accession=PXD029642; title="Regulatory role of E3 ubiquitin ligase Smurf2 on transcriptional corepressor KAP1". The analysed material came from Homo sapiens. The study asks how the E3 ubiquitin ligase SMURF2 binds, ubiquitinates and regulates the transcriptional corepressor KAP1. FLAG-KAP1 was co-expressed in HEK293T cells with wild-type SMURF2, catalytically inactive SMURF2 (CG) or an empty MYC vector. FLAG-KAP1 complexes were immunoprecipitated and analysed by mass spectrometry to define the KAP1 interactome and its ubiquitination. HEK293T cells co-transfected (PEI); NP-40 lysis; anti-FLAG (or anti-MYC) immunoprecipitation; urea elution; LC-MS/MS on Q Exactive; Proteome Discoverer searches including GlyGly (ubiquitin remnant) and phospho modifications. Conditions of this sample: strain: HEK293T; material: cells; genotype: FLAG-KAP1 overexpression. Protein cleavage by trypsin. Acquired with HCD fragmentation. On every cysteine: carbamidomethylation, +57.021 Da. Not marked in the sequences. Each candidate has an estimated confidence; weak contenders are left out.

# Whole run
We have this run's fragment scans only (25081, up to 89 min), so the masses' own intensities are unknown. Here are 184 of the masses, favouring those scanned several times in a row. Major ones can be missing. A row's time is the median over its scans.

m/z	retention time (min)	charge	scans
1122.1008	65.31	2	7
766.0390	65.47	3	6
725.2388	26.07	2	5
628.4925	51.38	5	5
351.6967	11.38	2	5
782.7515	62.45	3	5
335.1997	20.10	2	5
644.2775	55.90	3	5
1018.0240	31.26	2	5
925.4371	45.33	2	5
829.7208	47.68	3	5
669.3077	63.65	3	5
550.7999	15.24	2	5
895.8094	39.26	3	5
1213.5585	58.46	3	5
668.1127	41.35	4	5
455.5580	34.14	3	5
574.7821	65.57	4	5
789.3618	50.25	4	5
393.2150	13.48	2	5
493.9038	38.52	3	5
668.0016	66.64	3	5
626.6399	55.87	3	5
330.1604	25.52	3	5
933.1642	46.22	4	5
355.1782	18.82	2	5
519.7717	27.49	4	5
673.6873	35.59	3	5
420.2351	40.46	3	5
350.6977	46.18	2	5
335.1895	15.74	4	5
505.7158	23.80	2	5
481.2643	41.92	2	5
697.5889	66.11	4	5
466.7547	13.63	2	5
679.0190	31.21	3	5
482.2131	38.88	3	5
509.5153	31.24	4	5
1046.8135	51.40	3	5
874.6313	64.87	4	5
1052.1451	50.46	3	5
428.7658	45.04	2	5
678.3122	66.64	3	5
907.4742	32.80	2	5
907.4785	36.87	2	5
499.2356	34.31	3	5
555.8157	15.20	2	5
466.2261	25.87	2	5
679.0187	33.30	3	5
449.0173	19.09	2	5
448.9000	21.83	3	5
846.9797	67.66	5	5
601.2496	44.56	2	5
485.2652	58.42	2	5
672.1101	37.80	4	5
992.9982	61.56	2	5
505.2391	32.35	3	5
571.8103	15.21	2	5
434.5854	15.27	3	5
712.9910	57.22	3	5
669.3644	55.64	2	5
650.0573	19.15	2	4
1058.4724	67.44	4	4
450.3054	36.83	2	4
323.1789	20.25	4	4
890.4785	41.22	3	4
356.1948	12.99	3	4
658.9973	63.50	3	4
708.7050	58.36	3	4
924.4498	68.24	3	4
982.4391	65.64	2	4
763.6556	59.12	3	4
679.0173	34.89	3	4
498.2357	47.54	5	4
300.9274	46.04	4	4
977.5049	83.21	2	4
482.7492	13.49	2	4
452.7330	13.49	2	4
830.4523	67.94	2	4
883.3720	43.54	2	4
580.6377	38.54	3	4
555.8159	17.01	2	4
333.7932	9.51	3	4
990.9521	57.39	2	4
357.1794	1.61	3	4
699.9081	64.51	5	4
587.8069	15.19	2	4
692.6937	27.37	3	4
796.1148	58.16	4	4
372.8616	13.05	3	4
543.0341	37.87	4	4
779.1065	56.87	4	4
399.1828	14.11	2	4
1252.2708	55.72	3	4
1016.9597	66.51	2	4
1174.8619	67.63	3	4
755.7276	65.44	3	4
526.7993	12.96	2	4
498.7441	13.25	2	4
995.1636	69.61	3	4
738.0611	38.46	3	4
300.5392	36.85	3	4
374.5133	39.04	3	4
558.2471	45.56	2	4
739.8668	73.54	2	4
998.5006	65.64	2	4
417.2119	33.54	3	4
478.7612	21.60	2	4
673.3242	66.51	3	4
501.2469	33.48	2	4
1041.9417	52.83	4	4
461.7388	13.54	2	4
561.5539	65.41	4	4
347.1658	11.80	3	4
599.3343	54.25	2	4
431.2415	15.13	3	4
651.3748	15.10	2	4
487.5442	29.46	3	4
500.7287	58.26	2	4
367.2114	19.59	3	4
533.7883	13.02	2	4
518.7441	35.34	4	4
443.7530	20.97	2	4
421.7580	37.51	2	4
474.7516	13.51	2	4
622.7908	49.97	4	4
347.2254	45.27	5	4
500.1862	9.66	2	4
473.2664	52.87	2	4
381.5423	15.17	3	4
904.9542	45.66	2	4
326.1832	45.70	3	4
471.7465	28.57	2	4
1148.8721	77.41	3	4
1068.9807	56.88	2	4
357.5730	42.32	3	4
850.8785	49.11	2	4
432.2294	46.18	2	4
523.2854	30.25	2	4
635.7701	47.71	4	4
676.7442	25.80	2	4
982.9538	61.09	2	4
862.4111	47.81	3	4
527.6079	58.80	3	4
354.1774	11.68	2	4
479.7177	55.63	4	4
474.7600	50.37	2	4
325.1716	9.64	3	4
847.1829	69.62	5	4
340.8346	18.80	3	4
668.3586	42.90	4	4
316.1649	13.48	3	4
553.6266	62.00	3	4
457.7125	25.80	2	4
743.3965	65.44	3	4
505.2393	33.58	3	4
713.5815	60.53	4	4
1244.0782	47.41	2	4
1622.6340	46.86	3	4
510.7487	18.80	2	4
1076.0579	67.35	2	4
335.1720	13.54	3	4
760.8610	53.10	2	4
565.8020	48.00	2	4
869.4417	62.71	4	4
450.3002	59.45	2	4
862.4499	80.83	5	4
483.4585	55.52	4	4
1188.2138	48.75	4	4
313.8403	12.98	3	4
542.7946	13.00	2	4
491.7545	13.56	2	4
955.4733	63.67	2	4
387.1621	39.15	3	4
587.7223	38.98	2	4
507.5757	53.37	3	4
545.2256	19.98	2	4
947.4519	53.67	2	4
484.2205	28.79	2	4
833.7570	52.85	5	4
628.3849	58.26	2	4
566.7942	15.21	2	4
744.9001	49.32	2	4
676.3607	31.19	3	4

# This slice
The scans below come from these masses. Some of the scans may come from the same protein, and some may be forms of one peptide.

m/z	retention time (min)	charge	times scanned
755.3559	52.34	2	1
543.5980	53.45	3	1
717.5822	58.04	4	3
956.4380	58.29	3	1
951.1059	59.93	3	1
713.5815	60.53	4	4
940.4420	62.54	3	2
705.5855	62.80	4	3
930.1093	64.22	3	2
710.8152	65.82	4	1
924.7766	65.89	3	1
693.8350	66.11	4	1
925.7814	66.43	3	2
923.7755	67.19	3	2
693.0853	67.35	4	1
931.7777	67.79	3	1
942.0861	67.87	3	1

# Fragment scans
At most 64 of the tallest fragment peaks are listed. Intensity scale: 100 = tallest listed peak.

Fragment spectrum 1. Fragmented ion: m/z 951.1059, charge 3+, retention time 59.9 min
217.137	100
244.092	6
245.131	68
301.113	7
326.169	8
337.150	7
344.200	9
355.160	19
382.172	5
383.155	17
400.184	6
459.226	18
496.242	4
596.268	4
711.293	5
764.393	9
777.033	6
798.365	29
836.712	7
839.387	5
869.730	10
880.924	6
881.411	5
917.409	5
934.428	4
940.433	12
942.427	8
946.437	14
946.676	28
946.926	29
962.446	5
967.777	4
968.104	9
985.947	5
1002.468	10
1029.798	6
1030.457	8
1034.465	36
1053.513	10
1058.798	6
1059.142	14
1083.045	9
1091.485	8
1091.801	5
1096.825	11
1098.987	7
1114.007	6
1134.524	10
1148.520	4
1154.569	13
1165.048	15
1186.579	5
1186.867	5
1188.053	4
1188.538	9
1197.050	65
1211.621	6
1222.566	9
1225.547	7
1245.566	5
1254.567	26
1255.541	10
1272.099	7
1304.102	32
Peaks accounted for: 917.41 (y14 2+), 985.95 (y15 2+), 1034.47 (y16 2+), 1098.99 (y17 2+), 1148.52 (y18 2+), 1197.05 (y19 2+), 1254.57 (y20 2+), 836.71 (y20 3+), 1304.10 (y21 2+), 869.73 (y21 3+), 245.13 (b2), 344.20 (b3), 459.23 (b4), 1188.05 (y19-H2O 2+), 1188.54 (y19-NH3 2+), 1245.57 (y20-H2O 2+), 1186.58 (b11-H2O), 217.14 (a2)
Top candidate: MIVDPVEPHGEMKFQWDLNAWT[+79.9663]K, likely, 70%; another sequence or form, unlikely, 30%

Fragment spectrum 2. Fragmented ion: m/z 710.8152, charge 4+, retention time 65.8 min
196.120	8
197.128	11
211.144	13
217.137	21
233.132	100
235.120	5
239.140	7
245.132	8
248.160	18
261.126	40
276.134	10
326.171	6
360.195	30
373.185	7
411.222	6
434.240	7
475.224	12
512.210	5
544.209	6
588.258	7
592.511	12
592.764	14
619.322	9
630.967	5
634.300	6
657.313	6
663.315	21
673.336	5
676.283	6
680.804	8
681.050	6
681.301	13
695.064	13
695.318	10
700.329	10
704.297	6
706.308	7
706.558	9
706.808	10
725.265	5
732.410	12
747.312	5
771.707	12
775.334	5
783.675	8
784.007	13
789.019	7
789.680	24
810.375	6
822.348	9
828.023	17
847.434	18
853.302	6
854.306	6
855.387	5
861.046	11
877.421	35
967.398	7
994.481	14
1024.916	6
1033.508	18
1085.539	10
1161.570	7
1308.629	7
Peaks accounted for: 248.16 (y2), 434.24 (y3), 619.32 (y5), 732.41 (y6), 847.43 (y7), 1033.51 (y8), 1161.57 (y9), 1308.63 (y10), 877.42 (y14 2+), 630.97 (y15 3+), 994.48 (y16 2+), 663.32 (y16 3+), 261.13 (b2), 360.20 (b3), 475.22 (b4), 853.30 (b7), 544.21 (b9 2+), 197.13 (b2-CH4SO), 411.22 (b4-CH4SO), 233.13 (a2), 706.31 (precursor-H2O 4+), 706.56 (precursor-NH3 4+), 235.12 (int PH), 276.13 (int FQ), 706.81 (precursor-NH3 4+ 13C), 854.31 (b7 13C)
Top candidate: M[+15.9949]IVDPVEPHGEMKFQWDLNAWTK with an iron(III) ion in place of three protons (+52.911 Da) (unlocalised), probable, 90%

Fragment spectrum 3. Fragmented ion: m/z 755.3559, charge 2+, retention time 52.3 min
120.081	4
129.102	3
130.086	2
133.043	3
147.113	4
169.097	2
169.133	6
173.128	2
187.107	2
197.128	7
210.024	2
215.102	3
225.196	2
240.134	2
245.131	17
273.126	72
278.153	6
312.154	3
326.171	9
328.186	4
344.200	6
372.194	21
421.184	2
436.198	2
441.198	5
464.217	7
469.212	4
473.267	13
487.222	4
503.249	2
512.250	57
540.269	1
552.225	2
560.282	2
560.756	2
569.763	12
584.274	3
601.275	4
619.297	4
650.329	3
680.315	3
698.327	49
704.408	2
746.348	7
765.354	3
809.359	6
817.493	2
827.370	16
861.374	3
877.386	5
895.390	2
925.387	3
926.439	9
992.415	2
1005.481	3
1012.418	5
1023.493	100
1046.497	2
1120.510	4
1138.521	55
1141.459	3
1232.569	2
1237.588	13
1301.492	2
Peaks accounted for: 147.11 (y1), 278.15 (y2), 464.22 (y4), 601.28 (y5), 698.33 (y6), 827.37 (y7), 926.44 (y8), 1023.49 (y9), 512.25 (y9 2+), 1138.52 (y10), 569.76 (y10 2+), 1237.59 (y11), 619.30 (y11 2+), 273.13 (b2), 372.19 (b3), 487.22 (b4), 584.27 (b5), 1046.50 (b9), 1232.57 (b11), 129.10 (y1-H2O), 130.09 (y1-NH3), 680.32 (y6-H2O), 809.36 (y7-H2O), 1005.48 (y9-H2O), 503.25 (y9-H2O 2+), 1120.51 (y10-H2O), 560.76 (y10-H2O 2+), 469.21 (b4-H2O), 245.13 (a2), 344.20 (a3), 746.35 (precursor-H2O 2+), 169.13 (int PV-CO), 187.11 (int VD-CO), 197.13 (int PV), 215.10 (int VD), 312.15 (int VDP), 326.17 (int PVE), 328.19 (int IVD), 421.18 (int EPHG), 441.20 (int DPVE), 552.23 (int PHGEM), 560.28 (int PVEPH)
Top candidate: [+27.9949]-MIVDPVEPHGEMK, likely, 75%; another sequence or form, unlikely, 25%

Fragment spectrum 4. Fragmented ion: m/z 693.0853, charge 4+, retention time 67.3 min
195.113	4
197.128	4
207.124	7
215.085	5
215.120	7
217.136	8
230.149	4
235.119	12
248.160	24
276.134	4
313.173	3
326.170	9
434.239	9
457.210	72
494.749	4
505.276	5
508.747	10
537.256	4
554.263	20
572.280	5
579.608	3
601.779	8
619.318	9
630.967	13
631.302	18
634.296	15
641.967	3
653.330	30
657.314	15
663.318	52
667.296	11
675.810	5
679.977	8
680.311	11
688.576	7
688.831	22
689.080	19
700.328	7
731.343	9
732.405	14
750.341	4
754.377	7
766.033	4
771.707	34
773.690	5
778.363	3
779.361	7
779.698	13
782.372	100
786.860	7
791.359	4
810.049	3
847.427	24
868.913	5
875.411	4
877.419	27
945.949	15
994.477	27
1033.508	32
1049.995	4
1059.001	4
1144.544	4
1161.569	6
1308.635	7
Relative to scan 2, the neutral mass is about 70.92 Da lighter. Shared peaks include scan 2's y7, y8, y9, y10, y14 2+, y15 3+, y16 2+ and y16 3+. Moved by the same mass, divided by the ion's charge: scan 2's b7 to 782.37, b9 2+ to 508.75.
Peaks accounted for: 248.16 (y2), 434.24 (y3), 505.28 (y4), 619.32 (y5), 732.41 (y6), 847.43 (y7), 1033.51 (y8), 1161.57 (y9), 1308.64 (y10), 877.42 (y14 2+), 945.95 (y15 2+), 630.97 (y15 3+), 994.48 (y16 2+), 663.32 (y16 3+), 1059.00 (y17 2+), 771.71 (y19 3+), 457.21 (b4), 554.26 (b5), 653.33 (b6), 782.37 (b7), 508.75 (b9 2+), 537.26 (b10 2+), 601.78 (b11 2+), 667.30 (b12 2+), 731.34 (b13 2+), 868.91 (b15 2+), 579.61 (b15 3+), 679.98 (b17 3+), 779.36 (b20 3+), 230.15 (y2-H2O), 1144.54 (y9-NH3), 572.28 (y9-H2O 2+), 1050.00 (y17-H2O 2+), 197.13 (b2-CH4SO), 754.38 (a7), 688.58 (precursor-H2O 4+), 688.83 (precursor-NH3 4+), 207.12 (int PH-CO), 235.12 (int PH), 276.13 (int FQ), 326.17 (int PVE), 631.30 (y15 3+ 13C), 680.31 (b17 3+ 13C), 689.08 (precursor-NH3 4+ 13C), 779.70 (b20 3+ 13C)
Top candidate: M[+15.9949]IVD[-18.0106]PVEPHGEMKFQWDLNAWTK, likely, 80%; another sequence or form, unlikely, 20%

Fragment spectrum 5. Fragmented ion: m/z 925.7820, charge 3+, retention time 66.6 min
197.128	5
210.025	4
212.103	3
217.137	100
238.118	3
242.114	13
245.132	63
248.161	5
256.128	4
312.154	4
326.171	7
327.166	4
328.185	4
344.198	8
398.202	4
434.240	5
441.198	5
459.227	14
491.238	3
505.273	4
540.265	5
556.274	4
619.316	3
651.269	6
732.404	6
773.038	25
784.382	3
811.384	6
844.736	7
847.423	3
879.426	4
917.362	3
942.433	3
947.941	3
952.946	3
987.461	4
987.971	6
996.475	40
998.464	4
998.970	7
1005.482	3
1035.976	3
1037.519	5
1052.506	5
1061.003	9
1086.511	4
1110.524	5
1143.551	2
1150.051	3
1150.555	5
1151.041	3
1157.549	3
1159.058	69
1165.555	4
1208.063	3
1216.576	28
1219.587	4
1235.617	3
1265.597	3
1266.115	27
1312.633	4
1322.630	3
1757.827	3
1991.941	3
Relative to scan 2, the neutral mass is about 64.91 Da lighter. Shared peaks include that scan's y2, y3, y5, y6 and y7.
Peaks accounted for: 248.16 (y2), 434.24 (y3), 505.27 (y4), 619.32 (y5), 732.40 (y6), 847.42 (y7), 1037.52 (y8), 1165.56 (y9), 1312.63 (y10), 1757.83 (y14), 879.43 (y14 2+), 947.94 (y15 2+), 1991.94 (y16), 996.48 (y16 2+), 1061.00 (y17 2+), 1110.52 (y18 2+), 1159.06 (y19 2+), 1216.58 (y20 2+), 811.38 (y20 3+), 1266.12 (y21 2+), 1322.63 (y22 2+), 245.13 (b2), 344.20 (b3), 459.23 (b4), 556.27 (b5), 784.38 (b7), 987.46 (y16-H2O 2+), 987.97 (y16-NH3 2+), 1150.05 (y19-H2O 2+), 1150.56 (y19-NH3 2+), 1208.06 (y20-NH3 2+), 217.14 (a2), 197.13 (int PV), 312.15 (int VDP), 326.17 (int PVE), 328.19 (int IVD), 441.20 (int DPVE)
Top candidate: MIVDPVEPHGEMKFQW[+3.9949]DLNAWTK, probable, 90%

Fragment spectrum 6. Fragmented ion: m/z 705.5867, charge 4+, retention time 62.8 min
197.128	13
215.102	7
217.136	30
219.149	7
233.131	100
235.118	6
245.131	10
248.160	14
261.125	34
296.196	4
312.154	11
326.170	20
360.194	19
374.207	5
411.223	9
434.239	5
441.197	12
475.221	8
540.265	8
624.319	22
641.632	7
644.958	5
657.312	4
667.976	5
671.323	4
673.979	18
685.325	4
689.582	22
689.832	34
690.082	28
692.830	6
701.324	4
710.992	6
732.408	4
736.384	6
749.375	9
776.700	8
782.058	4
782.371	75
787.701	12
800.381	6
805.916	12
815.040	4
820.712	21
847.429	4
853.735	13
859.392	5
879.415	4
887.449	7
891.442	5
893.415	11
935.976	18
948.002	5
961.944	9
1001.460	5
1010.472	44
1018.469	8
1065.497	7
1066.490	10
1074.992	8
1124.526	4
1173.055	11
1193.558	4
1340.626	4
Compared with scan 2, this peptide measures about 20.91 Da lighter. Recurring here: that scan's b2, b3, b4, y2, y3, y6 and y7.
Peaks accounted for: 248.16 (y2), 434.24 (y3), 732.41 (y6), 847.43 (y7), 1065.50 (y8), 1193.56 (y9), 1340.63 (y10), 893.42 (y14 2+), 961.94 (y15 2+), 641.63 (y15 3+), 1010.47 (y16 2+), 673.98 (y16 3+), 1074.99 (y17 2+), 1124.53 (y18 2+), 1173.06 (y19 2+), 782.37 (y19 3+), 820.71 (y20 3+), 853.74 (y21 3+), 261.13 (b2), 360.19 (b3), 475.22 (b4), 800.38 (b7), 1001.46 (y16-H2O 2+), 197.13 (b2-CH4SO), 296.20 (b3-CH4SO), 411.22 (b4-CH4SO), 736.38 (b7-CH4SO), 233.13 (a2), 689.58 (precursor-CH4SO 4+), 701.32 (precursor-NH3 4+), 215.10 (int VD), 235.12 (int PH), 312.15 (int VDP), 326.17 (int PVE), 441.20 (int DPVE), 689.83 (precursor-CH4SO 4+ 13C), 690.08 (precursor-CH4SO 4+ 13C2)
Top candidate: M[+15.9949]IVDPVEPHGEMKFQW[+31.9898]DLNAWTK, probable, 90%

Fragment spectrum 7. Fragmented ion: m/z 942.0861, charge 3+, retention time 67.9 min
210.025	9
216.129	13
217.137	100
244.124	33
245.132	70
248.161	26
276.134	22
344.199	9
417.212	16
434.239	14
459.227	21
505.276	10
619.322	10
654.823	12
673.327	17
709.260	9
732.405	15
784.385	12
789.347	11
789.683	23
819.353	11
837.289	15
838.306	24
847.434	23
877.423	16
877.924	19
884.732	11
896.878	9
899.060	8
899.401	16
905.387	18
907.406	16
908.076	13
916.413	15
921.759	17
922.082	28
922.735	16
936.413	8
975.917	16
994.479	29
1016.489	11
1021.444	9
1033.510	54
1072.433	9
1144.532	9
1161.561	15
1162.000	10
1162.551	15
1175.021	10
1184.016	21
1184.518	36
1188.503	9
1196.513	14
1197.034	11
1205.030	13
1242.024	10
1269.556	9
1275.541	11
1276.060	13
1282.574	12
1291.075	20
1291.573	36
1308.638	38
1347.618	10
Compared with scan 2, this peptide measures about 16.00 Da lighter. Recurring here: that scan's y5, y6, y7, y8, y9, y10, y14 2+ and y16 2+. Shifted by that mass: scan 2's b2 to 245.13, b3 to 344.20.
Peaks accounted for: 248.16 (y2), 434.24 (y3), 505.28 (y4), 619.32 (y5), 732.41 (y6), 847.43 (y7), 1033.51 (y8), 1161.56 (y9), 1308.64 (y10), 654.82 (y10 2+), 784.39 (y12 2+), 877.42 (y14 2+), 994.48 (y16 2+), 245.13 (b2), 344.20 (b3), 417.21 (y3-NH3), 1016.49 (y8-NH3), 1144.53 (y9-NH3), 217.14 (a2), 936.41 (precursor-NH3 3+), 276.13 (int FQ), 877.92 (y14 2+ 13C)
Top candidate: MIVDPVEPHGEMKFQWDLNAWTK with an iron(III) ion in place of three protons (+52.911 Da); the site is not settled, probable, 90%

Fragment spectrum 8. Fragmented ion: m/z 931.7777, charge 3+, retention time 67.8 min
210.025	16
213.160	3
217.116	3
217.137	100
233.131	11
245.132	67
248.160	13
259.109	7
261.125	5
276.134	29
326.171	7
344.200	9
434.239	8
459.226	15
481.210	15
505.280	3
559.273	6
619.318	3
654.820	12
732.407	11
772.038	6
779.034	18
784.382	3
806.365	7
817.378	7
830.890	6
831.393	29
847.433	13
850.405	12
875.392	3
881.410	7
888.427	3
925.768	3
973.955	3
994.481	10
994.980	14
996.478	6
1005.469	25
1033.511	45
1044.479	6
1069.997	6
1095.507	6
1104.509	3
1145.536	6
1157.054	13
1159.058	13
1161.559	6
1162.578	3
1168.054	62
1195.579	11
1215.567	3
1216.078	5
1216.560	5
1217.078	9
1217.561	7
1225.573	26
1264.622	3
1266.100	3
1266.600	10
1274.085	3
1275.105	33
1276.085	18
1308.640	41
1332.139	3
Relative to scan 5, this peptide measures about 17.99 Da heavier. The peaks in common include scan 5's b4, b7, y2, y3, y4, y5, y6 and y7. Moved by the same mass, divided by the ion's charge: scan 5's y14 2+ to 888.43, y16 2+ to 1005.47, y17 2+ to 1070.00, y19 2+ to 1168.05, y20 2+ to 1225.57.
Peaks accounted for: 248.16 (y2), 434.24 (y3), 505.28 (y4), 619.32 (y5), 732.41 (y6), 847.43 (y7), 1033.51 (y8), 1161.56 (y9), 1308.64 (y10), 654.82 (y10 2+), 888.43 (y14 2+), 1005.47 (y16 2+), 1070.00 (y17 2+), 1168.05 (y19 2+), 1225.57 (y20 2+), 817.38 (y20 3+), 1275.11 (y21 2+), 850.41 (y21 3+), 245.13 (b2), 344.20 (b3), 459.23 (b4), 784.38 (b7), 973.96 (b16 2+), 996.48 (y16-H2O 2+), 1159.06 (y19-H2O 2+), 1216.56 (y20-H2O 2+), 1266.10 (y21-H2O 2+), 1266.60 (y21-NH3 2+), 217.14 (a2), 925.77 (precursor-H2O 3+), 213.16 (int IV), 276.13 (int FQ), 326.17 (int PVE)
Top candidate: MIVDPVEPHGEMKFQWDLNAWTK with a sodium ion in place of a proton (+21.982 Da) (unlocalised), probable, 90%

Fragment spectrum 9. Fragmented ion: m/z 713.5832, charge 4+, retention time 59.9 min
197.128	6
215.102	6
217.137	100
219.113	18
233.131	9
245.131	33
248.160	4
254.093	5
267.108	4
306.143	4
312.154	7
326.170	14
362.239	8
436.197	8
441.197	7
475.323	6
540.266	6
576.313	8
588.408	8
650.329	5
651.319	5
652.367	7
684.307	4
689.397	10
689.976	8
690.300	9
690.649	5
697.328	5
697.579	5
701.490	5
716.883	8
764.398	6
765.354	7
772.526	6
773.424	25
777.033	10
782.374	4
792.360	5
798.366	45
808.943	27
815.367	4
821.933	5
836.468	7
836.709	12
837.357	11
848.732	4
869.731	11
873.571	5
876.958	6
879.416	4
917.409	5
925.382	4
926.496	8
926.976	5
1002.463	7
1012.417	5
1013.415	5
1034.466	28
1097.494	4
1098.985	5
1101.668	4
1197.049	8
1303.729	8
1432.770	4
Peaks accounted for: none made
Top candidate: not identified

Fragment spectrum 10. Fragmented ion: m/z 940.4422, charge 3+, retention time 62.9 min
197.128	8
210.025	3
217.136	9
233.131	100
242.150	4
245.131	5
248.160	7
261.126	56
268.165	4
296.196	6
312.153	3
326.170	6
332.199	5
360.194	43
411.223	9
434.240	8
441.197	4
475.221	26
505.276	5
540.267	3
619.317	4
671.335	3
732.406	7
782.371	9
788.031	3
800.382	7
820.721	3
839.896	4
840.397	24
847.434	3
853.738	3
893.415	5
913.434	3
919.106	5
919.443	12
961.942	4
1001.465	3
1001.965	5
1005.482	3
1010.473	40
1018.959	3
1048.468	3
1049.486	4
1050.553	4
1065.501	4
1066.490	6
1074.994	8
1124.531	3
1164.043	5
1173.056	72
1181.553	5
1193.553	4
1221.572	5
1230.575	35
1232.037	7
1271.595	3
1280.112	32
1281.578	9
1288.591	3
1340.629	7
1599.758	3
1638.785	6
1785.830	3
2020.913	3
The same neutral mass as scan 6, in a different charge state and at about the same time. Recurring here: that scan's y10, y14 2+, y15 2+, y16 2+, y17 2+, y18 2+, y19 2+ and y21 3+.
Peaks accounted for: 248.16 (y2), 434.24 (y3), 505.28 (y4), 619.32 (y5), 732.41 (y6), 847.43 (y7), 1065.50 (y8), 1193.55 (y9), 1340.63 (y10), 1599.76 (y12), 1785.83 (y14), 893.42 (y14 2+), 961.94 (y15 2+), 1010.47 (y16 2+), 1074.99 (y17 2+), 1124.53 (y18 2+), 1173.06 (y19 2+), 1230.58 (y20 2+), 1280.11 (y21 2+), 853.74 (y21 3+), 261.13 (b2), 360.19 (b3), 475.22 (b4), 671.34 (b6), 800.38 (b7), 1048.47 (y8-NH3), 1001.47 (y16-H2O 2+), 1001.97 (y16-NH3 2+), 1066.49 (y17-NH3 2+), 1164.04 (y19-H2O 2+), 1221.57 (y20-H2O 2+), 1271.60 (y21-NH3 2+), 197.13 (b2-CH4SO), 296.20 (b3-CH4SO), 411.22 (b4-CH4SO), 782.37 (b7-H2O), 233.13 (a2), 332.20 (a3), 919.11 (precursor-CH4SO 3+), 312.15 (int VDP), 326.17 (int PVE), 441.20 (int DPVE), 919.44 (precursor-CH4SO 3+ 13C)
Top candidate: M[+15.9949]IVDPVEPHGEMKFQW[+31.9898]DLNAWTK, probable, 90%

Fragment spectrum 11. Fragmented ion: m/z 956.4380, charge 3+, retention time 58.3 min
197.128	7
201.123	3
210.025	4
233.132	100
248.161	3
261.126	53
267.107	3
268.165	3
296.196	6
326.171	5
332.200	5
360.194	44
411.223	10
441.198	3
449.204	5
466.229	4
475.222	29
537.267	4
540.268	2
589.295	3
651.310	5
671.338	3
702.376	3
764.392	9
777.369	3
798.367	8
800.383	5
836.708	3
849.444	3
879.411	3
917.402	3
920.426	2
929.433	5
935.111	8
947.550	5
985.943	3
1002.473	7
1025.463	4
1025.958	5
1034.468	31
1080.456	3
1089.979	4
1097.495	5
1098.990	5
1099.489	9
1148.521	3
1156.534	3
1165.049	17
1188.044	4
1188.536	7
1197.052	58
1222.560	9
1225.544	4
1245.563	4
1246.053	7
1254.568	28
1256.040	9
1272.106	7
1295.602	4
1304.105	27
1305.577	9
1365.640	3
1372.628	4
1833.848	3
Peaks accounted for: 917.40 (y14 2+), 985.94 (y15 2+), 1034.47 (y16 2+), 1098.99 (y17 2+), 1148.52 (y18 2+), 1197.05 (y19 2+), 1254.57 (y20 2+), 836.71 (y20 3+), 1304.11 (y21 2+), 261.13 (b2), 360.19 (b3), 475.22 (b4), 671.34 (b6), 800.38 (b7), 1025.46 (y16-H2O 2+), 1025.96 (y16-NH3 2+), 1089.98 (y17-H2O 2+), 1188.04 (y19-H2O 2+), 1188.54 (y19-NH3 2+), 1245.56 (y20-H2O 2+), 1246.05 (y20-NH3 2+), 1295.60 (y21-NH3 2+), 197.13 (b2-CH4SO), 296.20 (b3-CH4SO), 411.22 (b4-CH4SO), 879.41 (b8-H2O), 537.27 (b10-H2O 2+), 233.13 (a2), 332.20 (a3), 935.11 (precursor-CH4SO 3+), 326.17 (int PVE), 441.20 (int DPVE), 1099.49 (y17 2+ 13C)
Top candidate: M[+15.9949]IVDPVEPHGEMKFQWDLNAWT[+79.9663]K, unlikely, 30%; another sequence or form, likely, 70%

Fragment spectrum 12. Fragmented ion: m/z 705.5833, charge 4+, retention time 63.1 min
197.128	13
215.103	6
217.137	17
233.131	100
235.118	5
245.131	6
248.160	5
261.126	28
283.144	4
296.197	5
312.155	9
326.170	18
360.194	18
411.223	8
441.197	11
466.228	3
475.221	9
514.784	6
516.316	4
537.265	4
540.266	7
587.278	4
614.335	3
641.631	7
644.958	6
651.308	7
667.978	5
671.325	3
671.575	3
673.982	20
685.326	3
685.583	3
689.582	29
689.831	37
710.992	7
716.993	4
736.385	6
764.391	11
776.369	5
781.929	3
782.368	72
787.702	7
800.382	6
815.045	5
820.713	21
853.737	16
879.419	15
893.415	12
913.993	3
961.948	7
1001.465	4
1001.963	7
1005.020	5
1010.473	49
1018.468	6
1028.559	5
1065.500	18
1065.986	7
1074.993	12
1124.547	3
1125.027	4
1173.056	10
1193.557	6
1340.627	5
Same neutral mass as scan 10, in a different charge state and at about the same time. A modification may sit on another residue here, which would move the fragments between the two sites. Shared peaks include scan 10's y9, y10, y14 2+, y15 2+, y16 2+, y17 2+, y19 2+ and y21 3+.
Peaks accounted for: 248.16 (y2), 466.23 (y3), 537.27 (y4), 651.31 (y5), 764.39 (y6), 879.42 (y7), 1065.50 (y8), 1193.56 (y9), 1340.63 (y10), 893.42 (y14 2+), 961.95 (y15 2+), 641.63 (y15 3+), 1010.47 (y16 2+), 673.98 (y16 3+), 1074.99 (y17 2+), 716.99 (y17 3+), 1173.06 (y19 2+), 782.37 (y19 3+), 820.71 (y20 3+), 853.74 (y21 3+), 261.13 (b2), 360.19 (b3), 475.22 (b4), 800.38 (b7), 1001.47 (y16-H2O 2+), 1001.96 (y16-NH3 2+), 1065.99 (y17-H2O 2+), 197.13 (b2-CH4SO), 296.20 (b3-CH4SO), 411.22 (b4-CH4SO), 736.39 (b7-CH4SO), 233.13 (a2), 689.58 (precursor-CH4SO 4+), 215.10 (int VD), 235.12 (int PH), 312.16 (int VDP), 326.17 (int PVE), 441.20 (int DPVE), 689.83 (precursor-CH4SO 4+ 13C)
Top candidate: M[+15.9949]IVDPVEPHGEMKFQWDLNAW[+31.9898]TK, probable, 90%

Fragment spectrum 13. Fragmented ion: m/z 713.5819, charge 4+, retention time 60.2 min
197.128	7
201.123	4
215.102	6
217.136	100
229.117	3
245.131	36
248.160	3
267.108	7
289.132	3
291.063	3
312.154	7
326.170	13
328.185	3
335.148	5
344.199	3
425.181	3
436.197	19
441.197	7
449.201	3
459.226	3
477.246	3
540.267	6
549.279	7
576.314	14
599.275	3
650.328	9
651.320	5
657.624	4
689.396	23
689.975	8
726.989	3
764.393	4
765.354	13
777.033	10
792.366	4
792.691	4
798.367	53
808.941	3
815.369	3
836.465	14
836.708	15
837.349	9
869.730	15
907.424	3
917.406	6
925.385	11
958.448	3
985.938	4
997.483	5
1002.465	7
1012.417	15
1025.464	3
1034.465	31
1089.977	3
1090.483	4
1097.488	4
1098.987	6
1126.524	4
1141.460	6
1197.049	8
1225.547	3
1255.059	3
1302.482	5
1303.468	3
Peaks accounted for: 917.41 (y14 2+), 985.94 (y15 2+), 657.62 (y15 3+), 1034.47 (y16 2+), 689.98 (y16 3+), 1098.99 (y17 2+), 1197.05 (y19 2+), 798.37 (y19 3+), 836.71 (y20 3+), 869.73 (y21 3+), 907.42 (y22 3+), 245.13 (b2), 344.20 (b3), 459.23 (b4), 815.37 (y12-H2O 2+), 1025.46 (y16-H2O 2+), 1089.98 (y17-H2O 2+), 1090.48 (y17-NH3 2+), 217.14 (a2), 197.13 (int PV), 201.12 (int VE-CO), 215.10 (int VD), 229.12 (int VE), 312.15 (int VDP), 326.17 (int PVE), 328.19 (int IVD), 441.20 (int DPVE)
Top candidate: MIVDPVEPHGEMKFQWDLNAWT[+79.9663]K, unlikely, 35%; another sequence or form, likely, 65%

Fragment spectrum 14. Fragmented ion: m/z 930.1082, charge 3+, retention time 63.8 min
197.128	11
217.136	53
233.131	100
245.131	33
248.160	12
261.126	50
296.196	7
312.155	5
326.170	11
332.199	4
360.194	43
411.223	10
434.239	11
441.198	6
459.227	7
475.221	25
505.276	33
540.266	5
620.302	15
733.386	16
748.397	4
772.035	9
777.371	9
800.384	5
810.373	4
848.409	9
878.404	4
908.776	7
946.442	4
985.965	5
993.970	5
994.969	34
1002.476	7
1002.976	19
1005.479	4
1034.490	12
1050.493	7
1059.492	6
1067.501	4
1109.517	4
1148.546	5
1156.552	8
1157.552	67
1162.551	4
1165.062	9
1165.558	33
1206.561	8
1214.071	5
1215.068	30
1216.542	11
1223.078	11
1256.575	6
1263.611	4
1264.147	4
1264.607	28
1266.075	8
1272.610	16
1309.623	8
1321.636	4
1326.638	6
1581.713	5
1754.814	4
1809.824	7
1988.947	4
Against scan 12, this peptide measures about 31.00 Da lighter. Shared peaks include scan 12's b2, b3, b4, b7 and y2. Shifted by that mass: scan 12's y5 to 620.30, y6 to 733.39, y7 to 848.41, y9 to 1162.55, y10 to 1309.62.
Peaks accounted for: 248.16 (y2), 434.24 (y3), 505.28 (y4), 620.30 (y5), 733.39 (y6), 848.41 (y7), 1162.55 (y9), 1309.62 (y10), 946.44 (y15 2+), 994.97 (y16 2+), 1059.49 (y17 2+), 1157.55 (y19 2+), 1215.07 (y20 2+), 810.37 (y20 3+), 1264.61 (y21 2+), 261.13 (b2), 360.19 (b3), 475.22 (b4), 800.38 (b7), 1034.49 (b9), 1754.81 (b15), 985.97 (y16-H2O 2+), 1050.49 (y17-H2O 2+), 1148.55 (y19-H2O 2+), 197.13 (b2-CH4SO), 296.20 (b3-CH4SO), 411.22 (b4-CH4SO), 233.13 (a2), 332.20 (a3), 908.78 (precursor-CH4SO 3+), 312.16 (int VDP), 326.17 (int PVE), 441.20 (int DPVE)
Top candidate: M[+15.9949]IVDPVEPHGEMKFQWDLN[+0.9840]AWTK, confident, 99%

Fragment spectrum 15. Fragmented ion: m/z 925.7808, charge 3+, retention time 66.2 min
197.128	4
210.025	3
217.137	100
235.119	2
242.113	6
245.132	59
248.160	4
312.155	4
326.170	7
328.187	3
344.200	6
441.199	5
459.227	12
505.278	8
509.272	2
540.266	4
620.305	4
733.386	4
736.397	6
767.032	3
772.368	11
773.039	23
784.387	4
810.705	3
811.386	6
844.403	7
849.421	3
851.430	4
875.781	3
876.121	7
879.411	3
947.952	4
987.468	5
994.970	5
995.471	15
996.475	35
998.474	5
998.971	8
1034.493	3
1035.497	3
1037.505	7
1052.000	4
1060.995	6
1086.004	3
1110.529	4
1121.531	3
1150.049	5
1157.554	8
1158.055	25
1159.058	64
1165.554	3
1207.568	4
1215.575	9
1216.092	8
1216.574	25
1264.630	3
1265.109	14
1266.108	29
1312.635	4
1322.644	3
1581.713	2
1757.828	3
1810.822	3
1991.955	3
Same precursor as scan 5 and at about the same time. A modification may sit on another residue here, which would move the fragments between the two sites. The peaks in common include that scan's y16 2+, y17 2+, y18 2+, y19 2+, y20 2+, y20 3+, y21 2+ and y22 2+.
Peaks accounted for: 248.16 (y2), 509.27 (y4), 736.40 (y6), 851.43 (y7), 1037.51 (y8), 1165.55 (y9), 1312.64 (y10), 1757.83 (y14), 879.41 (y14 2+), 947.95 (y15 2+), 1991.96 (y16), 996.48 (y16 2+), 1061.00 (y17 2+), 1110.53 (y18 2+), 1159.06 (y19 2+), 1216.57 (y20 2+), 811.39 (y20 3+), 1266.11 (y21 2+), 844.40 (y21 3+), 1322.64 (y22 2+), 245.13 (b2), 344.20 (b3), 459.23 (b4), 784.39 (b7), 987.47 (y16-H2O 2+), 1052.00 (y17-H2O 2+), 1150.05 (y19-H2O 2+), 1207.57 (y20-H2O 2+), 217.14 (a2), 197.13 (int PV), 235.12 (int PH), 312.16 (int VDP), 326.17 (int PVE), 328.19 (int IVD), 441.20 (int DPVE)
Top candidate: MIVDPVEPHGEMKFQWDLNAW[+3.9949]TK, probable, 85%; another sequence or form, unlikely, 15%

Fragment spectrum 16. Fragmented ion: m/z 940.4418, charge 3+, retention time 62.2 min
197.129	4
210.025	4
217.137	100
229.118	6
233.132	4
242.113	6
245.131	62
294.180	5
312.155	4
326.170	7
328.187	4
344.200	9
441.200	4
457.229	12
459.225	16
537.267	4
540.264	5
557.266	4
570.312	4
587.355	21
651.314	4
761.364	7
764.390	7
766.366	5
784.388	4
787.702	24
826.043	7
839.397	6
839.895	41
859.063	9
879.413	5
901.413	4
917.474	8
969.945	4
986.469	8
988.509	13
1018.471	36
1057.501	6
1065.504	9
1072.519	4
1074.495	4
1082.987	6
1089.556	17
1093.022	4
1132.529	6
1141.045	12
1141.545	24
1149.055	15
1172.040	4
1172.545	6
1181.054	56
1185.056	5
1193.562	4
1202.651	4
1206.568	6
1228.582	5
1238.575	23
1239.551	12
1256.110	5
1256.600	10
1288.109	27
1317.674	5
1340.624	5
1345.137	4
The same neutral mass as scan 12, at another charge. A modification may sit on another residue here, which would move the fragments between the two sites. The peaks in common include scan 12's y4, y5, y6, y7, y8, y9 and y10.
Peaks accounted for: 537.27 (y4), 651.31 (y5), 764.39 (y6), 879.41 (y7), 1065.50 (y8), 1193.56 (y9), 1340.62 (y10), 901.41 (y14 2+), 969.95 (y15 2+), 1018.47 (y16 2+), 1082.99 (y17 2+), 1132.53 (y18 2+), 1181.05 (y19 2+), 1238.58 (y20 2+), 826.04 (y20 3+), 1288.11 (y21 2+), 859.06 (y21 3+), 245.13 (b2), 344.20 (b3), 459.23 (b4), 784.39 (b7), 986.47 (y16-CH4SO 2+), 1074.50 (y17-NH3 2+), 1149.06 (y19-CH4SO 2+), 1172.04 (y19-H2O 2+), 1172.55 (y19-NH3 2+), 1206.57 (y20-CH4SO 2+), 1057.50 (b10-H2O), 217.14 (a2), 197.13 (int PV), 229.12 (int VE), 312.16 (int VDP), 326.17 (int PVE), 328.19 (int IVD), 441.20 (int DPVE)
Top candidate: MIVDPVEPHGEM[+15.9949]KFQWDLNAW[+31.9898]TK, probable, 85%; another sequence or form, unlikely, 15%

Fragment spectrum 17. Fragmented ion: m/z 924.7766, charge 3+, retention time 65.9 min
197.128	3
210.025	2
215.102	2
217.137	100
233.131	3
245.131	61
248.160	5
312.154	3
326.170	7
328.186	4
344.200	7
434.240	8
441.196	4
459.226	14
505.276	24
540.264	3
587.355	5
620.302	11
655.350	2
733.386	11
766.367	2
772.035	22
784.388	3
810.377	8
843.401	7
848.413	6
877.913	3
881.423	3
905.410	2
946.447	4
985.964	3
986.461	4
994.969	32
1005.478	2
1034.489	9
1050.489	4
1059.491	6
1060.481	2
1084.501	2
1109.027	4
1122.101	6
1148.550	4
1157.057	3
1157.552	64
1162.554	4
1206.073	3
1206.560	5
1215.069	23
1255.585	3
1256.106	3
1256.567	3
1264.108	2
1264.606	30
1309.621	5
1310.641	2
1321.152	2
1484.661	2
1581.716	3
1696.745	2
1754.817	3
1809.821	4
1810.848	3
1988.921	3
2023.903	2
Against scan 14, this peptide measures about 15.99 Da lighter. The peaks in common include that scan's y10, y15 2+, y16 2+, y17 2+, y19 2+, y20 2+, y20 3+ and y21 2+. Moved by the same mass: that scan's b2 to 245.13, b3 to 344.20, b4 to 459.23, b7 to 784.39.
Peaks accounted for: 248.16 (y2), 434.24 (y3), 505.28 (y4), 620.30 (y5), 733.39 (y6), 848.41 (y7), 1034.49 (y8), 1162.55 (y9), 1309.62 (y10), 1754.82 (y14), 877.91 (y14 2+), 946.45 (y15 2+), 1988.92 (y16), 994.97 (y16 2+), 1059.49 (y17 2+), 1109.03 (y18 2+), 1157.55 (y19 2+), 1215.07 (y20 2+), 810.38 (y20 3+), 1264.61 (y21 2+), 843.40 (y21 3+), 1321.15 (y22 2+), 245.13 (b2), 344.20 (b3), 459.23 (b4), 655.35 (b6), 784.39 (b7), 985.96 (y16-H2O 2+), 986.46 (y16-NH3 2+), 1050.49 (y17-H2O 2+), 1148.55 (y19-H2O 2+), 1206.56 (y20-NH3 2+), 1255.59 (y21-H2O 2+), 217.14 (a2), 197.13 (int PV), 215.10 (int VD), 312.15 (int VDP), 326.17 (int PVE), 328.19 (int IVD), 441.20 (int DPVE)
Top candidate: MIVDPVEPHGEMKFQWDLN[+0.9840]AWTK, confident, 99%

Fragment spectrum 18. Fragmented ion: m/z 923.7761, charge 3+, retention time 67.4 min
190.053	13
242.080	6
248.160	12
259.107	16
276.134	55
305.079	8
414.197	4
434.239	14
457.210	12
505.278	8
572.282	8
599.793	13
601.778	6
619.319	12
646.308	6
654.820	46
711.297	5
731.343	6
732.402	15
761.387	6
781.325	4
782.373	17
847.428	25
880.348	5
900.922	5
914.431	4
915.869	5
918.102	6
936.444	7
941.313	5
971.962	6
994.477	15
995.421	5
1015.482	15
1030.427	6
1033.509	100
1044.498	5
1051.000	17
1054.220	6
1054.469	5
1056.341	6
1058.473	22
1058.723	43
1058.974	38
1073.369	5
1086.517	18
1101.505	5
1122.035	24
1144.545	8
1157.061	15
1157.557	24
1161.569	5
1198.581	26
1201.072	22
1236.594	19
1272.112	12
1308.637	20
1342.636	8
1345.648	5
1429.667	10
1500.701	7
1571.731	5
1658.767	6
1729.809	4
Against scan 14, this peptide measures about 19.00 Da lighter. Shared peaks include scan 14's y2, y3 and y4.
Peaks accounted for: 248.16 (y2), 434.24 (y3), 505.28 (y4), 619.32 (y5), 732.40 (y6), 847.43 (y7), 1033.51 (y8), 1161.57 (y9), 1308.64 (y10), 654.82 (y10 2+), 994.48 (y16 2+), 1157.06 (y19 2+), 457.21 (b4), 782.37 (b7), 601.78 (b11 2+), 731.34 (b13 2+), 1144.55 (y9-NH3), 572.28 (y9-H2O 2+), 646.31 (y10-NH3 2+), 918.10 (precursor-NH3 3+), 276.13 (int FQ), 414.20 (int DLNA), 1157.56 (y19 2+ 13C)
Top candidate: M[+15.9949]IVD[-18.0106]PVEPHGEMKFQWDLNAWTK, probable, 85%; another sequence or form, unlikely, 15%

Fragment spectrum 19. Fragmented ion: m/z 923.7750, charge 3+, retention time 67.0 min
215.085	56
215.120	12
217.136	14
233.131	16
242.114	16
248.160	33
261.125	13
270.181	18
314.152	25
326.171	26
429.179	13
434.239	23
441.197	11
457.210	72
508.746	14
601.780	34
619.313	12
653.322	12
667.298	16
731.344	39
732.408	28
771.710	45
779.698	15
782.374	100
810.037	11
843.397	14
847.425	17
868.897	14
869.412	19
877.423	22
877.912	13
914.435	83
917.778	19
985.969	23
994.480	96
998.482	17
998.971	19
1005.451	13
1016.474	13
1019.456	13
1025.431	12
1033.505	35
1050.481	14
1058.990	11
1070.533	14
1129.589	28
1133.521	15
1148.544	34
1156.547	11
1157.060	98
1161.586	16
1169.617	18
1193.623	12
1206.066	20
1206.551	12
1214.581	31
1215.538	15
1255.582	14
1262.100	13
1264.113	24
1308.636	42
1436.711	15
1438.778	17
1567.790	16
Same precursor as scan 18 and at about the same time. Recurring here: scan 18's y5, y6, y7, y8, y9, y10, y16 2+ and y19 2+.
Peaks accounted for: 248.16 (y2), 434.24 (y3), 619.31 (y5), 732.41 (y6), 847.43 (y7), 1033.51 (y8), 1161.59 (y9), 1308.64 (y10), 1436.71 (y11), 1567.79 (y12), 877.42 (y14 2+), 994.48 (y16 2+), 1058.99 (y17 2+), 1157.06 (y19 2+), 261.13 (b2), 457.21 (b4), 653.32 (b6), 782.37 (b7), 1016.47 (b9), 508.75 (b9 2+), 601.78 (b11 2+), 667.30 (b12 2+), 731.34 (b13 2+), 868.90 (b15 2+), 1019.46 (b17 2+), 985.97 (y16-NH3 2+), 1050.48 (y17-NH3 2+), 1148.54 (y19-NH3 2+), 998.48 (b9-H2O), 233.13 (a2), 917.78 (precursor-H2O 3+), 326.17 (int PVE)
Top candidate: M[+15.9949]IVD[-18.0106]PVEPHGEMKFQWDLNAWTK, likely, 80%; another sequence or form, unlikely, 20%

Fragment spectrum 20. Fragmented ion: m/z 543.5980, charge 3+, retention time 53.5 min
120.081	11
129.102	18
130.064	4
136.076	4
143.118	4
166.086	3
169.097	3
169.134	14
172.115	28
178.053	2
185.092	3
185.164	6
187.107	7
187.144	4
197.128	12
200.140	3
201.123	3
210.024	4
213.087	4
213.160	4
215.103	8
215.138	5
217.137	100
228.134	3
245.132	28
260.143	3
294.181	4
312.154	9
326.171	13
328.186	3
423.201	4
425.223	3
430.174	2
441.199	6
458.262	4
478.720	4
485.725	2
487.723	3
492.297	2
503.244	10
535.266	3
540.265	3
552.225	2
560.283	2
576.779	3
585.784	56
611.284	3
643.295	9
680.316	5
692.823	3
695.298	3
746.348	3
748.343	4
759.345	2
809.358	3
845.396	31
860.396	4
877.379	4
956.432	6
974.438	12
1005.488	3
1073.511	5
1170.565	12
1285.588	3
Compared with scan 17, the neutral mass is about 1143.54 Da lighter. Shared peaks include scan 17's b2. Shifted by that mass, divided by the ion's charge: that scan's y10 to 166.09 (y1 here), y14 to 611.28 (y5 here), y16 to 845.40 (y7 here), y16 2+ to 423.20 (y7 2+ here), y17 2+ to 487.72 (y8 2+ here).
Peaks accounted for: 166.09 (y1), 294.18 (y2), 425.22 (y3), 611.28 (y5), 748.34 (y6), 845.40 (y7), 423.20 (y7 2+), 974.44 (y8), 487.72 (y8 2+), 1073.51 (y9), 1170.57 (y10), 585.78 (y10 2+), 1285.59 (y11), 643.30 (y11 2+), 245.13 (b2), 956.43 (y8-H2O), 478.72 (y8-H2O 2+), 576.78 (y10-H2O 2+), 217.14 (a2), 169.13 (int PV-CO), 185.09 (int DP-CO), 185.16 (int IV-CO), 187.11 (int VD-CO), 197.13 (int PV), 213.09 (int DP), 213.16 (int IV), 215.10 (int VD), 260.14 (int MK), 312.15 (int VDP), 326.17 (int PVE), 328.19 (int IVD), 441.20 (int DPVE), 552.23 (int PHGEM), 560.28 (int PVEPH), 680.32 (int PHGEMK), 120.08 (F immonium)
Top candidate: MIVDPVEPHGEMKF, confident, 99%

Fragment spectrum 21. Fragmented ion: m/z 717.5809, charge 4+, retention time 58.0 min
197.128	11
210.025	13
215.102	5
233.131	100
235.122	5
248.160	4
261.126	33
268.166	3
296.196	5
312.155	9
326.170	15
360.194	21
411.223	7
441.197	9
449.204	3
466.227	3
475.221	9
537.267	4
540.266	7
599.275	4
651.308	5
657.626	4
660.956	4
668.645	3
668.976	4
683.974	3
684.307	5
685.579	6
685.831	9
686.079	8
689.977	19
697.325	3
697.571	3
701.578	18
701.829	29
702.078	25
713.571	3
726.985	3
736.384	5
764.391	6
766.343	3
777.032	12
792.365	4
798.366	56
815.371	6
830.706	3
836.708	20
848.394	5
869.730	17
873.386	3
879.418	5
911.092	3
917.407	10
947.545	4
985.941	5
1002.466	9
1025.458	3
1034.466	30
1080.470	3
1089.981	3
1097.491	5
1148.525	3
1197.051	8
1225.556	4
Peaks accounted for: none made
Top candidate: no confident match

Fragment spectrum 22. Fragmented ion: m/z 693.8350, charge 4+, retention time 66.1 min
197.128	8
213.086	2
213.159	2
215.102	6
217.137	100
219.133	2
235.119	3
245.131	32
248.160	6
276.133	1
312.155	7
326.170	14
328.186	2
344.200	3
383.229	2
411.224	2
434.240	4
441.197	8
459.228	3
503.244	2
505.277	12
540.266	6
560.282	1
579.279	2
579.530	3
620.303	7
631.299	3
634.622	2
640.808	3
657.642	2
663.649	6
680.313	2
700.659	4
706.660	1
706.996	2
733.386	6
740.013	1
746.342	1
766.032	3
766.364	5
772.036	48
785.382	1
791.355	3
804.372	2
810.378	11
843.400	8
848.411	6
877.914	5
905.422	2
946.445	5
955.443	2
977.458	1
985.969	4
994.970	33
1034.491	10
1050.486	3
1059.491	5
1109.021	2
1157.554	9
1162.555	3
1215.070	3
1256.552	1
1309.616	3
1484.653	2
Same neutral mass as scan 17, at another charge and at about the same time. The peaks in common include scan 17's y15 2+, y16 2+, y17 2+, y18 2+, y19 2+, y20 2+, y20 3+ and y21 3+.
Peaks accounted for: 248.16 (y2), 434.24 (y3), 505.28 (y4), 620.30 (y5), 733.39 (y6), 848.41 (y7), 1034.49 (y8), 1162.56 (y9), 1309.62 (y10), 877.91 (y14 2+), 946.45 (y15 2+), 631.30 (y15 3+), 994.97 (y16 2+), 663.65 (y16 3+), 1059.49 (y17 2+), 706.66 (y17 3+), 1109.02 (y18 2+), 1157.55 (y19 2+), 772.04 (y19 3+), 1215.07 (y20 2+), 810.38 (y20 3+), 843.40 (y21 3+), 245.13 (b2), 344.20 (b3), 459.23 (b4), 985.97 (y16-H2O 2+), 1050.49 (y17-H2O 2+), 217.14 (a2), 197.13 (int PV), 213.09 (int DP), 213.16 (int IV), 215.10 (int VD), 235.12 (int PH), 276.13 (int FQ), 312.16 (int VDP), 326.17 (int PVE), 328.19 (int IVD), 411.22 (int VDPV), 441.20 (int DPVE), 560.28 (int PVEPH), 707.00 (y17 3+ 13C)
Top candidate: MIVDPVEPHGEMKFQWDLN[+0.9840]AWTK, confident, 99%

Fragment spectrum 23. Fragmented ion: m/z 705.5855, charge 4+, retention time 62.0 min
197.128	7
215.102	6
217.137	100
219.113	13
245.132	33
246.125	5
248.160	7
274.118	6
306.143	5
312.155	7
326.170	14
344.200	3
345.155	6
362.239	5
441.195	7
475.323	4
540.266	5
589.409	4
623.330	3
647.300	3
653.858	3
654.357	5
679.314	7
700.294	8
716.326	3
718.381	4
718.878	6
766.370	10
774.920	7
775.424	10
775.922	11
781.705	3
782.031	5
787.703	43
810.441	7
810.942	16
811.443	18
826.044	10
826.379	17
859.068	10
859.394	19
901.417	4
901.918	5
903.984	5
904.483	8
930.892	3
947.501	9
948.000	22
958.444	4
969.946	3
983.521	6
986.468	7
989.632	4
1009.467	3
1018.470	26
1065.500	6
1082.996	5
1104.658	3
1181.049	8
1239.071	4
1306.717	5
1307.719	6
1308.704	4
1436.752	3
Peaks accounted for: 248.16 (y2), 1065.50 (y8), 901.42 (y14 2+), 969.95 (y15 2+), 1018.47 (y16 2+), 679.31 (y16 3+), 1083.00 (y17 2+), 1181.05 (y19 2+), 787.70 (y19 3+), 826.04 (y20 3+), 859.07 (y21 3+), 245.13 (b2), 344.20 (b3), 986.47 (y16-CH4SO 2+), 1009.47 (y16-H2O 2+), 217.14 (a2), 197.13 (int PV), 215.10 (int VD), 312.16 (int VDP), 326.17 (int PVE), 441.20 (int DPVE), 826.38 (y20 3+ 13C), 901.92 (y14 2+ 13C)
Top candidate: MIVDPVEPHGEM[+15.9949]KFQWDLNAW[+31.9898]TK, unlikely, 20%; MIVDPVEPHGEM[+15.9949]KFQW[+31.9898]DLNAWTK, unlikely, 20%; another sequence or form, possible, 60%
The site of the modification is ambiguous.

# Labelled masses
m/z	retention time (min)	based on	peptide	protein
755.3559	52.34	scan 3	[+27.9949]-MIVDPVEPHGEMK (uncertain)	TRIM28, if the peptide is right
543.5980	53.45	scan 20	MIVDPVEPHGEMKF	TRIM28
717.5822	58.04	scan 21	unknown	-
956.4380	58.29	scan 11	M[+15.9949]IVDPVEPHGEMKFQWDLNAWT[+79.9663]K (only a guess)	TRIM28, if the peptide is right
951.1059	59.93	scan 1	MIVDPVEPHGEMKFQWDLNAWT[+79.9663]K (uncertain)	TRIM28, if the peptide is right
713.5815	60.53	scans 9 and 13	MIVDPVEPHGEMKFQWDLNAWT[+79.9663]K (only a guess)	TRIM28, if the peptide is right
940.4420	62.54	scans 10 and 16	M[+15.9949]IVDPVEPHGEMKFQW[+31.9898]DLNAWTK	TRIM28
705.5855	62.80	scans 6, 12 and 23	M[+15.9949]IVDPVEPHGEMKFQWDLNAW[+31.9898]TK	TRIM28
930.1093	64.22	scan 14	M[+15.9949]IVDPVEPHGEMKFQWDLN[+0.9840]AWTK	TRIM28
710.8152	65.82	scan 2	M[+15.9949]IVDPVEPHGEMKFQWDLNAWTK, carrying an iron(III) ion in place of three protons (+52.911 Da) at an undetermined site	TRIM28
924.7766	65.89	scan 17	MIVDPVEPHGEMKFQWDLN[+0.9840]AWTK	TRIM28
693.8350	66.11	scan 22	MIVDPVEPHGEMKFQWDLN[+0.9840]AWTK	TRIM28
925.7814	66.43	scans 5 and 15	MIVDPVEPHGEMKFQW[+3.9949]DLNAWTK	TRIM28
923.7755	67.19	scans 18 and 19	M[+15.9949]IVD[-18.0106]PVEPHGEMKFQWDLNAWTK	TRIM28
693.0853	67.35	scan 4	M[+15.9949]IVD[-18.0106]PVEPHGEMKFQWDLNAWTK (uncertain)	TRIM28, if the peptide is right
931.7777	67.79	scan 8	MIVDPVEPHGEMKFQWDLNAWTK with a sodium ion in place of a proton (+21.982 Da) (unlocalised)	TRIM28
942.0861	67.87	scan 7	MIVDPVEPHGEMKFQWDLNAWTK and an iron(III) ion in place of three protons (+52.911 Da), position not fixed by the fragments	TRIM28

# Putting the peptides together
- Scans 2, 5, 6, 7, 8, 10, 12, 14, 15, 16, 17, 18, 20 and 22: 2 peptides of Transcription intermediary factor 1-beta (TRIM28, Q13263). These scans cover residues 378-400 of its 835 residues. Scans 1, 3, 4, 11, 13, 19 and 23 may belong here too.